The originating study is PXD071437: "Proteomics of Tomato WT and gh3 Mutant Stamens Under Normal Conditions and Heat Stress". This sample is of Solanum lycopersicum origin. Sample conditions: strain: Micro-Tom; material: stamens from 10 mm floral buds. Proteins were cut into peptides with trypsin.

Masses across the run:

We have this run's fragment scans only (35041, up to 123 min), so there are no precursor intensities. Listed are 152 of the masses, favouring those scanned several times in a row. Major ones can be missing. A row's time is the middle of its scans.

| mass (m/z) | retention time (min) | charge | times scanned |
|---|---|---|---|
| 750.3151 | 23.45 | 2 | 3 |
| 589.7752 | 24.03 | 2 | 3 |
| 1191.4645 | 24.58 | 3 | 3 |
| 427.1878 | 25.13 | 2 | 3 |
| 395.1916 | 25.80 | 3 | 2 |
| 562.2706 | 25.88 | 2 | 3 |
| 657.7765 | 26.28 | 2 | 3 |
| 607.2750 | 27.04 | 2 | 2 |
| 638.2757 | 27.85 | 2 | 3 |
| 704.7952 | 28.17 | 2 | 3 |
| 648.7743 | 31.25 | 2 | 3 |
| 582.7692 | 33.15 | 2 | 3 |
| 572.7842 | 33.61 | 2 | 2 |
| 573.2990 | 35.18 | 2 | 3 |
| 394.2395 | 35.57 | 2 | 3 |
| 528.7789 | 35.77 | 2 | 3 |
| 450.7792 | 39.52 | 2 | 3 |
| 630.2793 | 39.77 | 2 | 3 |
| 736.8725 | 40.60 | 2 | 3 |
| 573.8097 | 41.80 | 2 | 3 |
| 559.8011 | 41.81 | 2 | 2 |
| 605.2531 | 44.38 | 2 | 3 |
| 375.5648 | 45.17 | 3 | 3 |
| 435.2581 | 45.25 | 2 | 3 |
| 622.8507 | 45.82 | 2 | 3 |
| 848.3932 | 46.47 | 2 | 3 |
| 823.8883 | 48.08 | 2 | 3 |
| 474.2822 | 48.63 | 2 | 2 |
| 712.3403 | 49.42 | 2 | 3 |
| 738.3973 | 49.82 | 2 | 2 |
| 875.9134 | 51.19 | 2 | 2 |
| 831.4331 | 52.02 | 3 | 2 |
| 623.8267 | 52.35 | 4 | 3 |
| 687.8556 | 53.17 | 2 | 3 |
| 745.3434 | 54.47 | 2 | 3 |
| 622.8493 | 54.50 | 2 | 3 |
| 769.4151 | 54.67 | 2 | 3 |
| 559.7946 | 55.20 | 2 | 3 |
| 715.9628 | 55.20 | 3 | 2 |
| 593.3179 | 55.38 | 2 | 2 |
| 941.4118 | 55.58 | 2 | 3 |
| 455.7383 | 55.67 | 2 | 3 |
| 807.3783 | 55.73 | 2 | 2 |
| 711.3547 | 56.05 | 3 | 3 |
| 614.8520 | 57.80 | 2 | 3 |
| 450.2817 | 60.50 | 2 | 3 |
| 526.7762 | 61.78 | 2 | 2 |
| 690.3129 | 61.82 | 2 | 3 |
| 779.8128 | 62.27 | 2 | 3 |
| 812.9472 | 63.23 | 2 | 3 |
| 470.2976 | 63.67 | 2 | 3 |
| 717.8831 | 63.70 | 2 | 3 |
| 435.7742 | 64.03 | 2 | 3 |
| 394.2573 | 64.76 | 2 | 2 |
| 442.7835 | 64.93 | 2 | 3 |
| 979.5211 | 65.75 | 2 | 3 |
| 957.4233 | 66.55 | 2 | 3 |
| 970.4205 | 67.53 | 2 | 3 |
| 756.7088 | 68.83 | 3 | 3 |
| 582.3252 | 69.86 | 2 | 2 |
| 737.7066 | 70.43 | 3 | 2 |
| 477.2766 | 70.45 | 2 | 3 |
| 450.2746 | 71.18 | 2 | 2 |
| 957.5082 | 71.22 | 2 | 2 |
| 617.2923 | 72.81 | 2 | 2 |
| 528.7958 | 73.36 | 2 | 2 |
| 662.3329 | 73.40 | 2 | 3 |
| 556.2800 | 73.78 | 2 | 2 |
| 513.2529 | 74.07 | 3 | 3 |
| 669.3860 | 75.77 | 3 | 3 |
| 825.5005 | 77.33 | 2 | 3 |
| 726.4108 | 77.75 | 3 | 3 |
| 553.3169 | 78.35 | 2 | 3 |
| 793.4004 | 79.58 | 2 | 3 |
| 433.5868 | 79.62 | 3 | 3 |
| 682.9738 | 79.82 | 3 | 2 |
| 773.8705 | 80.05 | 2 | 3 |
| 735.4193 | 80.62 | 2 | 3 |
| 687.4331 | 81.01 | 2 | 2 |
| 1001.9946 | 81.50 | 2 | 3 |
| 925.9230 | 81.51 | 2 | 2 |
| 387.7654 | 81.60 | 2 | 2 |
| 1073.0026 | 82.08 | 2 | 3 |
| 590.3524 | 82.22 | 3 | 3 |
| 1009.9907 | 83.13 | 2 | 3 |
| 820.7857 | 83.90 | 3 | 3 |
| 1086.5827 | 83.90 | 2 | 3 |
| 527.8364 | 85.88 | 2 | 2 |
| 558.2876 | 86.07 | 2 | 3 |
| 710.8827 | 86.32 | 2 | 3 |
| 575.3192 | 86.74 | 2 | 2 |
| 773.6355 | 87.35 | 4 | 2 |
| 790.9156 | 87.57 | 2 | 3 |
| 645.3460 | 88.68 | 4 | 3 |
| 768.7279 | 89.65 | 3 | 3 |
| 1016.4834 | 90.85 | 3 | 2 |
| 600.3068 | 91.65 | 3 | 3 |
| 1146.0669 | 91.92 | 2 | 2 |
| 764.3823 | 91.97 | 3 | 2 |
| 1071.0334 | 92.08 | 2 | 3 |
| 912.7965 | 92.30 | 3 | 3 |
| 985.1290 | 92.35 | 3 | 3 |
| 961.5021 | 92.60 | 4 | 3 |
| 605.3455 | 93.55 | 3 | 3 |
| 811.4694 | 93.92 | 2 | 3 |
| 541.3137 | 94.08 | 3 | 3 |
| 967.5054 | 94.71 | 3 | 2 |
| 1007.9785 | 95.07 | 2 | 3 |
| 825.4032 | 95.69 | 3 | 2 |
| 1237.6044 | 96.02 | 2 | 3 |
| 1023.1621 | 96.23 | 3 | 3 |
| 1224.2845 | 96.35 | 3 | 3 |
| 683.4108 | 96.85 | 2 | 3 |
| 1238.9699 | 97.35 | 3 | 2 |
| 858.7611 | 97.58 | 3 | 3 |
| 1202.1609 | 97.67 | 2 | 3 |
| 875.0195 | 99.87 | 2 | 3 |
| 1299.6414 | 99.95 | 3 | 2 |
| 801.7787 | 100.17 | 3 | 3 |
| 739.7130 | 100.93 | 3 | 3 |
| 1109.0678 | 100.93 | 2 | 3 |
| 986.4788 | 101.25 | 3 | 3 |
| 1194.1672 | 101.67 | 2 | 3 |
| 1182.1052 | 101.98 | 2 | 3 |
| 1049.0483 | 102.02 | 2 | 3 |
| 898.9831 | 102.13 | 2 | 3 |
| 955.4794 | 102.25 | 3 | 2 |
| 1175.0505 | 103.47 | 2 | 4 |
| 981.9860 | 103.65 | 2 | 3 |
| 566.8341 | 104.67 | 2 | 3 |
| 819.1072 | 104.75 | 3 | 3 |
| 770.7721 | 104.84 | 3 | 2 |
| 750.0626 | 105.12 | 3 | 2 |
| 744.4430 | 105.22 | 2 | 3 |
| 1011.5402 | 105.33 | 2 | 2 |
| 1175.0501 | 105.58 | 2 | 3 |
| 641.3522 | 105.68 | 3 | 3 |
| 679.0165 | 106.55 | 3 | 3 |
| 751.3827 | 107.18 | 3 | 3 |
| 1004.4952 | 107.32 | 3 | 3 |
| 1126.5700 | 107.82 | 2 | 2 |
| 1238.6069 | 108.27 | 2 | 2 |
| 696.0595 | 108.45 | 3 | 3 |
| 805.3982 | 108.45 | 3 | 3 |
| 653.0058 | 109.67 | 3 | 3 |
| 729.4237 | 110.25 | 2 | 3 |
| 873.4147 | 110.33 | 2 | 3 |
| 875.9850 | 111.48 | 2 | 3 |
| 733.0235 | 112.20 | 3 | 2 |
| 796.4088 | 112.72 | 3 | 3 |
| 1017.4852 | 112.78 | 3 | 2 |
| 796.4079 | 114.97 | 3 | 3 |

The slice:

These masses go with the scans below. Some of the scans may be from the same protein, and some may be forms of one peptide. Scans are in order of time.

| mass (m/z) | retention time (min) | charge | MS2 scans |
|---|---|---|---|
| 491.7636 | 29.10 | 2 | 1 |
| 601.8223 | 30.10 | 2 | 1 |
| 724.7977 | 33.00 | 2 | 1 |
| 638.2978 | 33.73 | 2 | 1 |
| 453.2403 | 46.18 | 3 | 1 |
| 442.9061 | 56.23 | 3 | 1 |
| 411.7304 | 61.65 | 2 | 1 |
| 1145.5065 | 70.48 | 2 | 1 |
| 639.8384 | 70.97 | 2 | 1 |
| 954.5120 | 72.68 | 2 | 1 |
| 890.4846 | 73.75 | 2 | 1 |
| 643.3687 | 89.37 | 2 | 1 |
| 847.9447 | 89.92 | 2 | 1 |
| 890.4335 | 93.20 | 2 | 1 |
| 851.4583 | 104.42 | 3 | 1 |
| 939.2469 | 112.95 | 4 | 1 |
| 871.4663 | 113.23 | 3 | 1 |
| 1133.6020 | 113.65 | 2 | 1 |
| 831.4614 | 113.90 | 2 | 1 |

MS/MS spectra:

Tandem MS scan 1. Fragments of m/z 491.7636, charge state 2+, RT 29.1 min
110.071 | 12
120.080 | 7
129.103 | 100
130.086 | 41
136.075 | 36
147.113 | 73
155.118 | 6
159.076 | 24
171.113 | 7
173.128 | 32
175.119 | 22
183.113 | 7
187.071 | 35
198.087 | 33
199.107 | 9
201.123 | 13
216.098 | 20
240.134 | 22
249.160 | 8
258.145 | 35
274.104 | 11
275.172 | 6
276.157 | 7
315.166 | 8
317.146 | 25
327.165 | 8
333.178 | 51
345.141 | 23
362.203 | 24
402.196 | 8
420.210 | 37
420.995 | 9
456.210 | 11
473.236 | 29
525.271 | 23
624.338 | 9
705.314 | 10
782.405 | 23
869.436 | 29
Ions assigned:
y(1)-H2O+ 129.103
y(1)-NH3+ 130.086
Imm-Y 136.075
y(1)+ 147.113
internal-GT 159.076
a(2)+ 173.128
b(2)-H2O+ 183.113
internal-SQ-H2O 198.087
b(2)+ 201.123
internal-SQ 216.098
b(3)-H2O+ 240.134
b(3)+ 258.145
y(2)+ 275.172
y(3)+ 362.203
y(4)+ 525.271
y(5)+ 624.338
y(7)+ 782.405
y(8)+ 869.436
Best hit: LSGTVYSQK (0.99)
Source protein: Uncharacterized protein (A0A3Q7I4H3)

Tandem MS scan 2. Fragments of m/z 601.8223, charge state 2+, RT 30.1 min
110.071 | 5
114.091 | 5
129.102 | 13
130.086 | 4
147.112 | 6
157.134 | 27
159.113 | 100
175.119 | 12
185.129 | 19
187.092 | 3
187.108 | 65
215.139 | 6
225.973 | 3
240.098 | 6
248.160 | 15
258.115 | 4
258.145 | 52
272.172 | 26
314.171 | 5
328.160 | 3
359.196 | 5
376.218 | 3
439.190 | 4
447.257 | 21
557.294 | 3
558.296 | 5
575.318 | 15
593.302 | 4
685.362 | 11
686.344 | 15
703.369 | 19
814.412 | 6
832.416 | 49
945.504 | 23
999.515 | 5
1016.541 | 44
Ions assigned:
y(1)-H2O+ 129.102
y(1)-NH3+ 130.086
y(1)+ 147.112
internal-AI-CO 157.134
a(2)+ 159.113
internal-AI 185.129
b(2)+ 187.108
b(3)+ 258.145
y(10)++ 558.296
precursor-NH3++ 593.302
y(7)-H2O+ 814.412
y(7)+ 832.416
y(8)+ 945.504
y(9)-NH3+ 999.515
y(9)+ 1016.541
Best hit: SVAIGRIDEDK (0.85)

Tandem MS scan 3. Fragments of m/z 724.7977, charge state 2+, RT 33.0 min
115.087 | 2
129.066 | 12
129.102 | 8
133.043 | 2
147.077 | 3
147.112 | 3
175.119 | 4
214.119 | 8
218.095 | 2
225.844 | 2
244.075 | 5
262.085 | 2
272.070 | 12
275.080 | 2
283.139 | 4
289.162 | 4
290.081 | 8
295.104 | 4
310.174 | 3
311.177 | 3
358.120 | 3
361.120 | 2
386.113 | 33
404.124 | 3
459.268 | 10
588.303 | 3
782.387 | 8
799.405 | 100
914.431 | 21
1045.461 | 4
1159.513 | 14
Ions assigned:
Imm-C(cam) 133.043
y(1)+ 175.119
internal-VN 214.119
a(2)+ 262.085
b(2)-H2O+ 272.070
internal-C[+57.0215]N 275.080
y(2)+ 289.162
b(2)+ 290.081
internal-NMD 361.120
b(3)-H2O+ 386.113
b(3)+ 404.124
y(4)+ 459.268
y(5)+ 588.303
y(7)-NH3+ 782.387
y(7)+ 799.405
y(8)+ 914.431
y(9)+ 1045.461
y(10)+ 1159.513
Best hit: EC[+57.0215]NMDPNEAVNR (0.99)
Source protein: GBF-interacting protein 1 N-terminal domain-containing protein (LOC101266097, A0A3Q7FF22)

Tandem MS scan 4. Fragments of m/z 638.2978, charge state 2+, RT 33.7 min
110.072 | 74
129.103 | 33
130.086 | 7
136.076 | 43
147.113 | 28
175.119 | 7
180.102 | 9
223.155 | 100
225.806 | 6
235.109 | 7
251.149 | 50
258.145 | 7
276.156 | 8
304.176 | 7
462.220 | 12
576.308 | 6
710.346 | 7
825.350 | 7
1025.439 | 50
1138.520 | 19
Ions assigned:
Imm-H 110.072
y(1)-H2O+ 129.103
y(1)-NH3+ 130.086
y(1)+ 147.113
a(2)+ 223.155
b(2)+ 251.149
y(2)-H2O+ 258.145
y(2)+ 276.156
b(3)-H2O+ 304.176
y(4)+ 462.220
y(6)+ 710.346
y(7)+ 825.350
y(9)+ 1025.439
y(10)+ 1138.520
Best hit: HIAEDTFGEEK (0.99)
Source protein: 1-acylglycerol-3-phosphate O-acyltransferase (LOC101249615, A0A3Q7G8B7)

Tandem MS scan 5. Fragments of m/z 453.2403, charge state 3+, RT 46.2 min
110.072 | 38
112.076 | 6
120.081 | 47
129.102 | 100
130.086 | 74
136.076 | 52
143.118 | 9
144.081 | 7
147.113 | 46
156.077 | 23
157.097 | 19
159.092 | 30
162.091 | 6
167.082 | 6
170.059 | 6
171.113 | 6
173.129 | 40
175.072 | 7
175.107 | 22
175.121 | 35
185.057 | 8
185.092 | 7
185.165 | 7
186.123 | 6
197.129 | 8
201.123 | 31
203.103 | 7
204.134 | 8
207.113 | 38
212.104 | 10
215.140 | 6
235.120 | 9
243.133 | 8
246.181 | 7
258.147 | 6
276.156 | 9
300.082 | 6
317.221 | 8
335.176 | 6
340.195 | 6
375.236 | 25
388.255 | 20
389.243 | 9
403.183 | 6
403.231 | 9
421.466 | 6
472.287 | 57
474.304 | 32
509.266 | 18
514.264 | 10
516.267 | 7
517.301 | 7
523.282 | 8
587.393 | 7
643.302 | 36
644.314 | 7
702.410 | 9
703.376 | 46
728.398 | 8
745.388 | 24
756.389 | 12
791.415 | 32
Ions assigned: none
Best hit: unidentified

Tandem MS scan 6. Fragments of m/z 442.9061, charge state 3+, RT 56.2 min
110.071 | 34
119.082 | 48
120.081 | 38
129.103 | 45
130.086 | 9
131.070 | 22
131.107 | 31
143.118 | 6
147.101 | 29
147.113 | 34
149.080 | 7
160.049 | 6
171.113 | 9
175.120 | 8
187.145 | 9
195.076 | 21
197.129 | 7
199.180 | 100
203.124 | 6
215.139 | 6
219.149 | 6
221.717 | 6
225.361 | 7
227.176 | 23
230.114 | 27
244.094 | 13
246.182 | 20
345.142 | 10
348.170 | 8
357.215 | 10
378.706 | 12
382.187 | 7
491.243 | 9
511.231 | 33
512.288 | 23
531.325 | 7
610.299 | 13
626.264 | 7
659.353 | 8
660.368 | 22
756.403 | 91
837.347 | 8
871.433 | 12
Ions assigned:
Imm-H 110.071
Imm-F 120.081
y(1)-H2O+ 129.103
y(1)-NH3+ 130.086
y(1)+ 147.113
internal-LT-CO 187.145
internal-LT-H2O 197.129
a(2)+ 199.180
internal-LT 215.139
b(2)+ 227.176
internal-TQ 230.114
internal-QD 244.094
y(2)+ 246.182
internal-TQD 345.142
y(3)-H2O+ 357.215
y(6)++ 378.706
internal-PFH 382.187
y(8)-H2O++ 491.243
internal-PFHE 511.231
y(4)+ 512.288
internal-PFHEV 610.299
y(5)+ 659.353
y(6)+ 756.403
y(7)+ 871.433
Best hit: LLTQDPFHEVK (0.99)
Source protein: GBF-interacting protein 1 N-terminal domain-containing protein (LOC101266097, A0A3Q7FF22)

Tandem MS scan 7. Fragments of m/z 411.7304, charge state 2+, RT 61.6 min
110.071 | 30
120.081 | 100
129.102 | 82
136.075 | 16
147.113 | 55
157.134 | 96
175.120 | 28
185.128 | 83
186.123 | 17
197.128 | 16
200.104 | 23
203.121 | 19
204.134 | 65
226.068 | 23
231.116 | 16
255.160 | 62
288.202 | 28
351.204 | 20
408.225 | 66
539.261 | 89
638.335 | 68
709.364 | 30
Ions assigned:
Imm-F 120.081
y(1)-H2O+ 129.102
y(1)+ 147.113
a(2)+ 157.134
b(2)+ 185.128
y(2)-H2O+ 186.123
internal-VM-CO 203.121
y(2)+ 204.134
internal-VM 231.116
y(3)+ 351.204
y(4)+ 408.225
y(5)+ 539.261
y(6)+ 638.335
y(7)+ 709.364
Best hit: LAVMGFGK (0.99)
Source protein: D-3-phosphoglycerate dehydrogenase (LOC101246616, A0A3Q7FRB5)

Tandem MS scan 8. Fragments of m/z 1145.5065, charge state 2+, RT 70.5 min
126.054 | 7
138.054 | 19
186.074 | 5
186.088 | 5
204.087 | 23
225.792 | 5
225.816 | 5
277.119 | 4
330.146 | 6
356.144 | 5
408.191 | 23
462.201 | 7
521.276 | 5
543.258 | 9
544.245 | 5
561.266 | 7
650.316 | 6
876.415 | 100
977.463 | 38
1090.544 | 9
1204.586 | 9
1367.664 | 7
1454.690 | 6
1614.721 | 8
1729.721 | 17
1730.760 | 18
Ions assigned:
internal-AN 186.088
b(2)+ 277.119
b(3)-H2O+ 330.146
internal-PEE 356.144
y(3)+ 408.191
b(4)+ 462.201
y(4)+ 521.276
b(5)-H2O+ 543.258
b(5)-NH3+ 544.245
b(5)+ 561.266
y(5)+ 650.316
y(7)+ 876.415
y(8)+ 977.463
y(9)+ 1090.544
y(10)+ 1204.586
y(11)+ 1367.664
y(12)+ 1454.690
y(13)+ 1614.721
y(14)+ 1729.721
Best hit: EFANVDC[+57.0215]SYNLTPEELC[+57.0215]TK (0.99)
Source protein: D-3-phosphoglycerate dehydrogenase (LOC101246616, A0A3Q7FRB5)

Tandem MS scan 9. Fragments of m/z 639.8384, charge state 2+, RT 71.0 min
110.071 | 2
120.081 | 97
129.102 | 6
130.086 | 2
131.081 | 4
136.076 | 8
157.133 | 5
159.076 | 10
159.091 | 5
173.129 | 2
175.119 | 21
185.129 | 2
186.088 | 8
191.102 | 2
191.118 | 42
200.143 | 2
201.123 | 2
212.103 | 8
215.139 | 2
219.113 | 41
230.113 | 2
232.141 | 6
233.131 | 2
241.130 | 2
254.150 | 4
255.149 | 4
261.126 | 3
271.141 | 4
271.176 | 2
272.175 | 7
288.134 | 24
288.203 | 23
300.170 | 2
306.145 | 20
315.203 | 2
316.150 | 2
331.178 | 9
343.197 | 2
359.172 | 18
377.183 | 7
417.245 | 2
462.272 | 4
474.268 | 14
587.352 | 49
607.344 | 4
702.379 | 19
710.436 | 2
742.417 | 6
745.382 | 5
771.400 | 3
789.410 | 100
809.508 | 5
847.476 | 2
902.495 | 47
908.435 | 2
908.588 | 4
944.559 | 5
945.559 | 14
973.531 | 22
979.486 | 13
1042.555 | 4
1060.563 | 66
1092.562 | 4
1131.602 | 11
Ions assigned:
Imm-F 120.081
internal-AS-CO 131.081
internal-AI-CO 157.133
internal-AS 159.076
internal-IS-CO 173.129
y(1)+ 175.119
internal-AI 185.129
a(2)+ 191.118
internal-IS 201.123
internal-ASA-H2O 212.103
b(2)+ 219.113
internal-ASA 230.113
y(2)-NH3+ 271.176
b(3)-H2O+ 288.134
y(2)+ 288.203
b(3)+ 306.145
internal-ISD 316.150
internal-ASAI 343.197
b(4)-H2O+ 359.172
b(4)+ 377.183
y(3)+ 417.245
y(4)+ 474.268
y(5)+ 587.352
y(6)+ 702.379
y(7)-H2O+ 771.400
y(7)+ 789.410
y(8)+ 902.495
y(9)+ 973.531
y(10)-H2O+ 1042.555
y(10)+ 1060.563
y(11)+ 1131.602
Best hit: FASAISDLGEIR (0.99)
Source protein: D-3-phosphoglycerate dehydrogenase (LOC101246616, A0A3Q7FRB5)

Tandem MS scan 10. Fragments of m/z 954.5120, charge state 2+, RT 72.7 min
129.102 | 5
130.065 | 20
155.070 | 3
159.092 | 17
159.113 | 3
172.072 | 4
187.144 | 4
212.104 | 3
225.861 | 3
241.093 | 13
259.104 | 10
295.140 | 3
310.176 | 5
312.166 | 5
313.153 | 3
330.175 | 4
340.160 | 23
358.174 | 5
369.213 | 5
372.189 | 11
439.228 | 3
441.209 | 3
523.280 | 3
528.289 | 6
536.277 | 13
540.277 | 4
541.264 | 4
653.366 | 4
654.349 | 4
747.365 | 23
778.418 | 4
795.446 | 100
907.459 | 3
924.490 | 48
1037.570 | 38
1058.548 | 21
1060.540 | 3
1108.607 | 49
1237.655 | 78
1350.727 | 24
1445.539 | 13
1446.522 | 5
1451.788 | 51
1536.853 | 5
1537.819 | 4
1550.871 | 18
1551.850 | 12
Ions assigned:
b(2)+ 172.072
b(3)-H2O+ 241.093
b(3)+ 259.104
a(4)+ 330.175
b(4)-H2O+ 340.160
b(4)+ 358.174
y(3)+ 372.189
b(5)-H2O+ 439.228
y(4)+ 528.289
b(6)-H2O+ 540.277
b(6)-NH3+ 541.264
b(7)-H2O+ 653.366
b(7)-NH3+ 654.349
y(7)-NH3+ 778.418
y(7)+ 795.446
y(8)-NH3+ 907.459
y(8)+ 924.490
y(9)+ 1037.570
y(10)+ 1108.607
y(11)+ 1237.655
y(12)+ 1350.727
y(13)+ 1451.788
b(15)+ 1536.853
y(14)+ 1550.871
Best hit: GNSVVTIEALEPVARPQQ (0.99)
Source protein: Small nuclear ribonucleoprotein G (A0A3Q7IPK6)

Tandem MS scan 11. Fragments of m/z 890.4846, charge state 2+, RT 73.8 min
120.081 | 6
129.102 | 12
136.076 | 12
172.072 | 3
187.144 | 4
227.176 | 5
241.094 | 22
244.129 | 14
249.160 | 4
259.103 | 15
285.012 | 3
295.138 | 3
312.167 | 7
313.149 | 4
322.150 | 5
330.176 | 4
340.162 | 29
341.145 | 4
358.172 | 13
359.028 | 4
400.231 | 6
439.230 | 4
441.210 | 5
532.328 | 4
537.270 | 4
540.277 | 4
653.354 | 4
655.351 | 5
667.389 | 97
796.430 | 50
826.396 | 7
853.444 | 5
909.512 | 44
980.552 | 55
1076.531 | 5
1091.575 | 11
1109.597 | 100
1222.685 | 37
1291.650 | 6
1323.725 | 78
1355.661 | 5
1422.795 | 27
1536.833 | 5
Against scan 10, this peptide measures about 128.05 Da lighter. Recurring here: scan 10's b(2)+, b(3)+, b(4)+ and b(15)+. Shifted by that mass: that scan's y(3)+ to 244.129 (y(2)+ here), y(4)+ to 400.231 (y(3)+ here), y(7)+ to 667.389 (y(6)+ here), y(8)+ to 796.430 (y(7)+ here), y(9)+ to 909.512 (y(8)+ here).
Ions assigned:
b(2)+ 172.072
b(3)-H2O+ 241.094
y(2)+ 244.129
b(3)+ 259.103
a(4)+ 330.176
b(4)-H2O+ 340.162
b(4)-NH3+ 341.145
b(4)+ 358.172
y(3)+ 400.231
b(5)-H2O+ 439.230
b(6)-H2O+ 540.277
y(6)+ 667.389
y(7)+ 796.430
b(9)-H2O+ 853.444
y(8)+ 909.512
y(9)+ 980.552
y(10)-H2O+ 1091.575
y(10)+ 1109.597
y(11)+ 1222.685
y(12)+ 1323.725
y(13)+ 1422.795
b(15)+ 1536.833
Best hit: GNSVVTIEALEPVARPQ (0.99)
Source protein: Small nuclear ribonucleoprotein G (A0A3Q7IPK6)

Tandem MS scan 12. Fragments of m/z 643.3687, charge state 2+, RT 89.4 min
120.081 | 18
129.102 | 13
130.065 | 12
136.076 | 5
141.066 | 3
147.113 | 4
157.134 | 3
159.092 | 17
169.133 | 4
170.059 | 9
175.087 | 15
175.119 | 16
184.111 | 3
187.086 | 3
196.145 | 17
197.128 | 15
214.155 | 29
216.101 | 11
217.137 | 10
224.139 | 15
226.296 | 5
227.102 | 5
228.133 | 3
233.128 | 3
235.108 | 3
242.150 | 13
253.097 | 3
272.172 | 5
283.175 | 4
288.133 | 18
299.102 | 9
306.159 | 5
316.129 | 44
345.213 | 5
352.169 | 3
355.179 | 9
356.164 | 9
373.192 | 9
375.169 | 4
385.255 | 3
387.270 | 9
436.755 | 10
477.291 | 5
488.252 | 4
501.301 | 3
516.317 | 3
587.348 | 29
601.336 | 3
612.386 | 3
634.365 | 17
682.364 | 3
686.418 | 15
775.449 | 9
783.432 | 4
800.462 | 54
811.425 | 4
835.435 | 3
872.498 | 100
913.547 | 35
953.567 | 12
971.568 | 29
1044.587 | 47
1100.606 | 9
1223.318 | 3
Ions assigned:
y(1)+ 175.119
a(2)+ 214.155
b(2)-H2O+ 224.139
b(2)+ 242.150
b(3)-H2O+ 355.179
b(3)-NH3+ 356.164
b(3)+ 373.192
y(3)+ 387.270
y(4)+ 516.317
y(5)+ 587.348
precursor-H2O++ 634.365
b(6)-NH3+ 682.364
y(6)+ 686.418
y(7)-NH3+ 783.432
y(7)+ 800.462
y(8)+ 913.547
y(9)+ 1044.587
Best hit: QLMINVAELVR (0.99)
Source protein: Signal recognition particle 19 kDa protein (A0A3Q7HWY7)
Probably co-isolated: WEVPYNLLPR, 2+, precursor 643.85. Ions: y(2)+ 272.172, b(2)+ 316.129, y(3)+ 385.255, y(5)+ 612.386, y(6)+ 775.449, y(7)+ 872.498, y(8)+ 971.568, y(9)+ 1100.606

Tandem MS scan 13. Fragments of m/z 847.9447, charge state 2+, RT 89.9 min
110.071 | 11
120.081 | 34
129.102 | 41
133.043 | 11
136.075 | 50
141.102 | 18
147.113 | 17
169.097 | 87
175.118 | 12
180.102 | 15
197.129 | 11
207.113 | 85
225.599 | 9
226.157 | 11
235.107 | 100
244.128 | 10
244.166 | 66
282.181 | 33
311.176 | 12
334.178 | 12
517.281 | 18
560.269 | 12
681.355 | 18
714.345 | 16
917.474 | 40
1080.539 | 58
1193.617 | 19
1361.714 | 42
Ions assigned:
Imm-F 120.081
y(1)-H2O+ 129.102
Imm-C(cam) 133.043
Imm-Y 136.075
internal-PA-CO 141.102
y(1)+ 147.113
internal-PA 169.097
internal-VP 197.129
a(2)+ 207.113
b(2)+ 235.107
y(2)+ 244.166
internal-PAI 282.181
b(3)+ 334.178
y(4)+ 517.281
internal-PAIYD 560.269
y(12)++ 681.355
y(8)+ 917.474
y(9)+ 1080.539
y(10)+ 1193.617
y(12)+ 1361.714
Best hit: SFVPAIYDATIC[+57.0215]IPK (0.99)
Source protein: 1-acylglycerol-3-phosphate O-acyltransferase (LOC101249615, A0A3Q7G8B7)

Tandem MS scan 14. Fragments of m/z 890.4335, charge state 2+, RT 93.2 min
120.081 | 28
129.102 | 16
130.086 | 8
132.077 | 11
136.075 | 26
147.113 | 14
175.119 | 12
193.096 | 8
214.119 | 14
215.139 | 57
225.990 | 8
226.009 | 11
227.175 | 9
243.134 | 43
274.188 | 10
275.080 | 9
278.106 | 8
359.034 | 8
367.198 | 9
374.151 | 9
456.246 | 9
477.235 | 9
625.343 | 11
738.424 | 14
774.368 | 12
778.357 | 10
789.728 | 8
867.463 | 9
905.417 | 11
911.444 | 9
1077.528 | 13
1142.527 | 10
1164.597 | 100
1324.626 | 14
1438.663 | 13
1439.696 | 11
Ions assigned:
y(1)-H2O+ 129.102
y(1)-NH3+ 130.086
Imm-Y 136.075
y(1)+ 147.113
internal-VN 214.119
a(2)+ 215.139
b(2)+ 243.134
internal-NC[+57.0215] 275.080
internal-VNC[+57.0215] 374.151
b(4)+ 456.246
internal-AEIY 477.235
y(5)+ 625.343
y(6)+ 738.424
y(7)+ 867.463
y(10)+ 1164.597
y(11)+ 1324.626
y(12)+ 1438.663
Best hit: EIVNC[+57.0215]PEAEIYAMLK (0.99)
Source protein: GBF-interacting protein 1 N-terminal domain-containing protein (LOC101266097, A0A3Q7FF22)

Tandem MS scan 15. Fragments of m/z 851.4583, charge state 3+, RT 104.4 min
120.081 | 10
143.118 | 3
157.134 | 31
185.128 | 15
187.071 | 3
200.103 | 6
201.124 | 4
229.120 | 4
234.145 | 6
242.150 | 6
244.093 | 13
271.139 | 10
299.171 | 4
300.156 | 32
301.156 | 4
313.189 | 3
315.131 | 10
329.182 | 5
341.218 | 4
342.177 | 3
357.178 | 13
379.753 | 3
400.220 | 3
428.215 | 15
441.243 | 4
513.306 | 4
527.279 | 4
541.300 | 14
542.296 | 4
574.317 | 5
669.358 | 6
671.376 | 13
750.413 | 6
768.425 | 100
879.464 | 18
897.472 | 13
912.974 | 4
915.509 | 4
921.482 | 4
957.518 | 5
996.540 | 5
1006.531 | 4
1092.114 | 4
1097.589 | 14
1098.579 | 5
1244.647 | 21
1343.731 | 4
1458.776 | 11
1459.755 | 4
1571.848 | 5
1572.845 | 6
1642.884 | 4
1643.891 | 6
Ions assigned:
Imm-F 120.081
a(2)+ 157.134
b(2)+ 185.128
internal-DA 187.071
internal-AQ 200.103
internal-TV 201.124
internal-LD 229.120
y(2)+ 234.145
internal-AGI 242.150
internal-DAG 244.093
internal-AQA 271.139
internal-VAQ 299.171
b(3)+ 300.156
internal-AGIV 341.218
internal-AQAA 342.177
internal-LDAG 357.178
a(5)+ 400.220
b(5)+ 428.215
a(6)+ 513.306
b(6)+ 541.300
y(5)+ 574.317
y(6)+ 671.376
y(7)-H2O+ 750.413
y(7)+ 768.425
y(8)-H2O+ 879.464
y(8)+ 897.472
y(17)-NH3++ 912.974
y(17)++ 921.482
y(9)+ 996.540
y(19)++ 1006.531
y(10)+ 1097.589
y(11)+ 1244.647
y(12)+ 1343.731
y(13)+ 1458.776
y(14)+ 1571.848
y(14)+ isotope 1572.845
y(15)+ 1642.884
y(15)+ isotope 1643.891
Best hit: ALDAGIVAQAALDVFTVEPPPKDSK (0.99)
Source protein: D-3-phosphoglycerate dehydrogenase (LOC101246616, A0A3Q7FRB5)

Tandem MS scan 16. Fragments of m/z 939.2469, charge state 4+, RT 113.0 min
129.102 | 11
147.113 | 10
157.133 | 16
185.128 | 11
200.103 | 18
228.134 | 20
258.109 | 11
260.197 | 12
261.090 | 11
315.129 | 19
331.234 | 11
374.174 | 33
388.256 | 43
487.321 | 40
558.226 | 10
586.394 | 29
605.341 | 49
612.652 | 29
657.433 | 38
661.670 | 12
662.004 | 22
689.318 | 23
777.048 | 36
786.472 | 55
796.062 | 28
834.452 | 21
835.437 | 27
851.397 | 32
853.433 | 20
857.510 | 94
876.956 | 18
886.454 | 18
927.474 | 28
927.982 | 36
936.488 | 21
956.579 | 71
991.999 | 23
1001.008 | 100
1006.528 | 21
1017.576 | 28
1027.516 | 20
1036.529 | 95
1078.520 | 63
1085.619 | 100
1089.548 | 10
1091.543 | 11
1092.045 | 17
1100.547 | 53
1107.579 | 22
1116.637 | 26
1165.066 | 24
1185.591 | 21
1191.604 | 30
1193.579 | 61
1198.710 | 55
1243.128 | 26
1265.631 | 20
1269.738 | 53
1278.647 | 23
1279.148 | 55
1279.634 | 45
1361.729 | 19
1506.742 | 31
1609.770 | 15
Ions assigned:
y(1)-H2O+ 129.102
y(1)+ 147.113
internal-AI-CO 157.133
internal-AI 185.128
internal-AQ 200.103
internal-GVA 228.134
internal-QE 258.109
y(2)+ 260.197
internal-QEG 315.129
y(3)+ 331.234
y(4)+ 388.256
y(5)+ 487.321
y(6)+ 586.394
y(7)+ 657.433
b(22)+++ 777.048
y(8)+ 786.472
b(23)+++ 796.062
b(7)+ 834.452
b(16)++ 835.437
y(9)+ 857.510
b(17)-H2O++ 876.956
b(18)-H2O++ 927.474
b(18)-NH3++ 927.982
b(18)++ 936.488
y(10)+ 956.579
b(19)-H2O++ 991.999
b(19)++ 1001.008
b(9)+ 1006.528
b(20)-H2O++ 1027.516
b(20)++ 1036.529
y(11)+ 1085.619
b(21)-H2O++ 1091.543
b(21)-NH3++ 1092.045
b(21)++ 1100.547
b(10)+ 1107.579
b(22)++ 1165.066
b(23)++ 1193.579
y(12)+ 1198.710
b(24)++ 1243.128
y(13)+ 1269.738
b(25)++ 1278.647
b(25)++ isotope 1279.148
Best hit: LIQHENVTATPHLGASTTEAQEGVAIEVAEAVVGALK (0.99)
Source protein: D-3-phosphoglycerate dehydrogenase (LOC101246616, A0A3Q7FRB5)

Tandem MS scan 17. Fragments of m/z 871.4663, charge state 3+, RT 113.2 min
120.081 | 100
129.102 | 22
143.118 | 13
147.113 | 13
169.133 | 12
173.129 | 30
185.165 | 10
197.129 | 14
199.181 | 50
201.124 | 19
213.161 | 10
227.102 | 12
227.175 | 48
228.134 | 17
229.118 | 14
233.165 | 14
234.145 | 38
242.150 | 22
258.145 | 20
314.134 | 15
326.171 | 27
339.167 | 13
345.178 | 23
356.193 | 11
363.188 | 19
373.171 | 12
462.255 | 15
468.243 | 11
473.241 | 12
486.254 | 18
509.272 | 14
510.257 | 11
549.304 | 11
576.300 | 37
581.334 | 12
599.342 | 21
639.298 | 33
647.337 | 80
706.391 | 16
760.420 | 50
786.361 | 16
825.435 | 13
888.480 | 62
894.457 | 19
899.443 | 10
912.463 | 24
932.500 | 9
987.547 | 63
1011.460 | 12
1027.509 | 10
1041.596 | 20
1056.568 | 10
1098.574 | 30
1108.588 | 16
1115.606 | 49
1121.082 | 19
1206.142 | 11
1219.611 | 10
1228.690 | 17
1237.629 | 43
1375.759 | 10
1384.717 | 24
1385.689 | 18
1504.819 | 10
Ions assigned:
Imm-F 120.081
y(1)-H2O+ 129.102
y(1)+ 147.113
internal-PV-CO 169.133
internal-PV 197.129
a(2)+ 199.181
internal-LD-CO 201.124
internal-PE 227.102
b(2)+ 227.175
internal-QV 228.134
internal-LD 229.118
y(2)+ 234.145
internal-IQ 242.150
internal-SPE 314.134
internal-PVE 326.171
y(3)-H2O+ 345.178
internal-QVQ 356.193
y(3)+ 363.188
internal-LDGS 373.171
y(4)+ 462.255
internal-PVEF 473.241
internal-PESPV 510.257
y(10)-H2O++ 549.304
y(5)+ 576.300
b(6)-H2O+ 581.334
b(6)+ 599.342
internal-PESPVE 639.298
y(6)+ 647.337
y(7)+ 760.420
b(8)+ 825.435
y(8)+ 888.480
b(9)-H2O+ 894.457
b(9)+ 912.463
y(9)+ 987.547
y(10)-NH3+ 1098.574
b(11)+ 1108.588
y(10)+ 1115.606
b(12)-H2O+ 1219.611
y(11)+ 1228.690
b(12)+ 1237.629
y(12)+ 1375.759
Best hit: LILDGSPESPVEFIQVQIANVESK (0.99)
Source protein: D-3-phosphoglycerate dehydrogenase (LOC101246616, A0A3Q7FRB5)

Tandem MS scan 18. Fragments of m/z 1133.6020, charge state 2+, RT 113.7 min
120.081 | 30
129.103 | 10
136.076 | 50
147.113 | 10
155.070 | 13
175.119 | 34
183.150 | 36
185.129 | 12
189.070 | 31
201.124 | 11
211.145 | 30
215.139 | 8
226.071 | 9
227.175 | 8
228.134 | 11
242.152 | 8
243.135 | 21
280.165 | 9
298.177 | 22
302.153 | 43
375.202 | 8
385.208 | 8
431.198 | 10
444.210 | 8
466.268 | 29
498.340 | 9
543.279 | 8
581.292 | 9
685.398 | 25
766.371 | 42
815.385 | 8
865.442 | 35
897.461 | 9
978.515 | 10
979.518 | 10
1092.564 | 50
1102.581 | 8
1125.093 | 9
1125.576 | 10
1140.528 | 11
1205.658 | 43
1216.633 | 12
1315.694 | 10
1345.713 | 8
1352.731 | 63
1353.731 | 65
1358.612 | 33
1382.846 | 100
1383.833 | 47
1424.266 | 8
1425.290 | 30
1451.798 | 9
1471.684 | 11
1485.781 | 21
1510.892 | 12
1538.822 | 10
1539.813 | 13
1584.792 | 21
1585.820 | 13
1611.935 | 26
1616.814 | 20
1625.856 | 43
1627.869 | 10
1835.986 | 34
Ions assigned:
Imm-F 120.081
y(1)-H2O+ 129.103
y(1)+ 147.113
b(2)+ 189.070
y(2)-NH3+ 201.124
internal-PIS-H2O 280.165
internal-PIS 298.177
b(3)+ 302.153
internal-FIN 375.202
internal-PISS 385.208
b(4)+ 431.198
y(4)+ 466.268
y(5)+ 581.292
y(7)+ 766.371
b(8)+ 815.385
y(8)+ 865.442
y(9)+ 978.515
y(9)+ isotope 979.518
y(10)+ 1092.564
precursor-NH3++ 1125.093
y(11)+ 1205.658
y(12)+ 1352.731
y(12)+ isotope 1353.731
y(13)+ 1451.798
y(14)+ 1538.822
y(14)+ isotope 1539.813
y(15)+ 1625.856
y(17)+ 1835.986
Best hit: GMIEPISSVFINLVNADFTAK (0.90)
Source protein: D-3-phosphoglycerate dehydrogenase (LOC101246616, A0A3Q7FRB5)

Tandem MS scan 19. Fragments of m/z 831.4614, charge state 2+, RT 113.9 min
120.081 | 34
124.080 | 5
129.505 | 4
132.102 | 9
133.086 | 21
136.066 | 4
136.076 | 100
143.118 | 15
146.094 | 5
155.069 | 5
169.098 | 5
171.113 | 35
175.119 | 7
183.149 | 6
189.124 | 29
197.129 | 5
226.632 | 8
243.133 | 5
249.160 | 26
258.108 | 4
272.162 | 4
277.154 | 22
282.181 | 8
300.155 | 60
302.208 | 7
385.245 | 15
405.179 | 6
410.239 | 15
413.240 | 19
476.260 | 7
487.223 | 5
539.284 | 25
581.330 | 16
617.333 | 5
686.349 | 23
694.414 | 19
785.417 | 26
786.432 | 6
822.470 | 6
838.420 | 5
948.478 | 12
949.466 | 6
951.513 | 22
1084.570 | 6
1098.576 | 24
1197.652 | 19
Ions assigned:
Imm-F 120.081
y(1)+ 132.102
Imm-Y 136.076
a(2)+ 143.118
internal-PA 169.098
b(2)+ 171.113
y(2)+ 189.124
internal-EI 243.133
internal-YL-CO 249.160
internal-QE 258.108
a(3)+ 272.162
internal-YL 277.154
internal-IPA 282.181
b(3)+ 300.155
y(3)+ 302.208
a(4)+ 385.245
internal-QEF 405.179
internal-PAIQ 410.239
b(4)+ 413.240
internal-PAIQE 539.284
b(6)+ 581.330
internal-PAIQEF 686.349
b(7)+ 694.414
b(8)+ 822.470
b(9)+ 951.513
b(10)+ 1098.576
b(11)+ 1197.652
Best hit: IGEIPAIQEFVYLGL (0.99)
Source protein: D-3-phosphoglycerate dehydrogenase (LOC101246616, A0A3Q7FRB5)

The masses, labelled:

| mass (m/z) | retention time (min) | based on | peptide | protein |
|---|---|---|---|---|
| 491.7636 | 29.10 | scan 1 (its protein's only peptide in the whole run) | LSGTVYSQK | Uncharacterized protein (A0A3Q7I4H3) (rests on one peptide) |
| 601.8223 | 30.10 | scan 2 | SVAIGRIDEDK | - |
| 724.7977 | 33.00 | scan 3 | EC[+57.0215]NMDPNEAVNR | GBF-interacting protein 1 N-terminal domain-containing protein (A0A3Q7FF22) |
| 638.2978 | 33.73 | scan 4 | HIAEDTFGEEK | 1-acylglycerol-3-phosphate O-acyltransferase (A0A3Q7G8B7) |
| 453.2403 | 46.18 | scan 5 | unassigned | - |
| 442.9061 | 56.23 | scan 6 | LLTQDPFHEVK | GBF-interacting protein 1 N-terminal domain-containing protein (A0A3Q7FF22) |
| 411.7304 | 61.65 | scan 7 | LAVMGFGK | D-3-phosphoglycerate dehydrogenase (A0A3Q7FRB5) |
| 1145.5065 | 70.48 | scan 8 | EFANVDC[+57.0215]SYNLTPEELC[+57.0215]TK | D-3-phosphoglycerate dehydrogenase (A0A3Q7FRB5) |
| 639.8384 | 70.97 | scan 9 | FASAISDLGEIR | D-3-phosphoglycerate dehydrogenase (A0A3Q7FRB5) |
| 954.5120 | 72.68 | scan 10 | GNSVVTIEALEPVARPQQ | Small nuclear ribonucleoprotein G (A0A3Q7IPK6) |
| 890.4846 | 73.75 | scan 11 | GNSVVTIEALEPVARPQ | Small nuclear ribonucleoprotein G (A0A3Q7IPK6) |
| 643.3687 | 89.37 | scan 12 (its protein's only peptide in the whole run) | QLMINVAELVR | Signal recognition particle 19 kDa protein (A0A3Q7HWY7) (rests on one peptide) |
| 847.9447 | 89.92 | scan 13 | SFVPAIYDATIC[+57.0215]IPK | 1-acylglycerol-3-phosphate O-acyltransferase (A0A3Q7G8B7) |
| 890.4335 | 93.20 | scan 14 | EIVNC[+57.0215]PEAEIYAMLK | GBF-interacting protein 1 N-terminal domain-containing protein (A0A3Q7FF22) |
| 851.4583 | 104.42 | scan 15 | ALDAGIVAQAALDVFTVEPPPKDSK | D-3-phosphoglycerate dehydrogenase (A0A3Q7FRB5) |
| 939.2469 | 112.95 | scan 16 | LIQHENVTATPHLGASTTEAQEGVAIEVAEAVVGALK | D-3-phosphoglycerate dehydrogenase (A0A3Q7FRB5) |
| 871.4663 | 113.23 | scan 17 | LILDGSPESPVEFIQVQIANVESK | D-3-phosphoglycerate dehydrogenase (A0A3Q7FRB5) |
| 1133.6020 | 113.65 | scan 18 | GMIEPISSVFINLVNADFTAK | D-3-phosphoglycerate dehydrogenase (A0A3Q7FRB5) |
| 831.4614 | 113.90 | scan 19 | IGEIPAIQEFVYLGL | D-3-phosphoglycerate dehydrogenase (A0A3Q7FRB5) |

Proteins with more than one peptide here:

- Scans 3, 6 and 14: 3 peptides of GBF-interacting protein 1 N-terminal domain-containing protein (LOC101266097, A0A3Q7FF22). These scans cover residues 34-71 of its 843 residues.
- Scans 4 and 13: 2 peptides of 1-acylglycerol-3-phosphate O-acyltransferase (LOC101249615, A0A3Q7G8B7). These scans cover residues 216-230 and 285-295 of its 375 residues.
- Scans 7, 8, 9, 15, 16, 17, 18 and 19: 8 peptides of D-3-phosphoglycerate dehydrogenase (LOC101246616, A0A3Q7FRB5). These scans cover residues 77-95, 200-207, 300-361, 434-454, 465-500 and 586-600 of its 600 residues.
- Scans 10 and 11: 2 peptides of Small nuclear ribonucleoprotein G (A0A3Q7IPK6). These scans cover residues 64-81 of its 81 residues.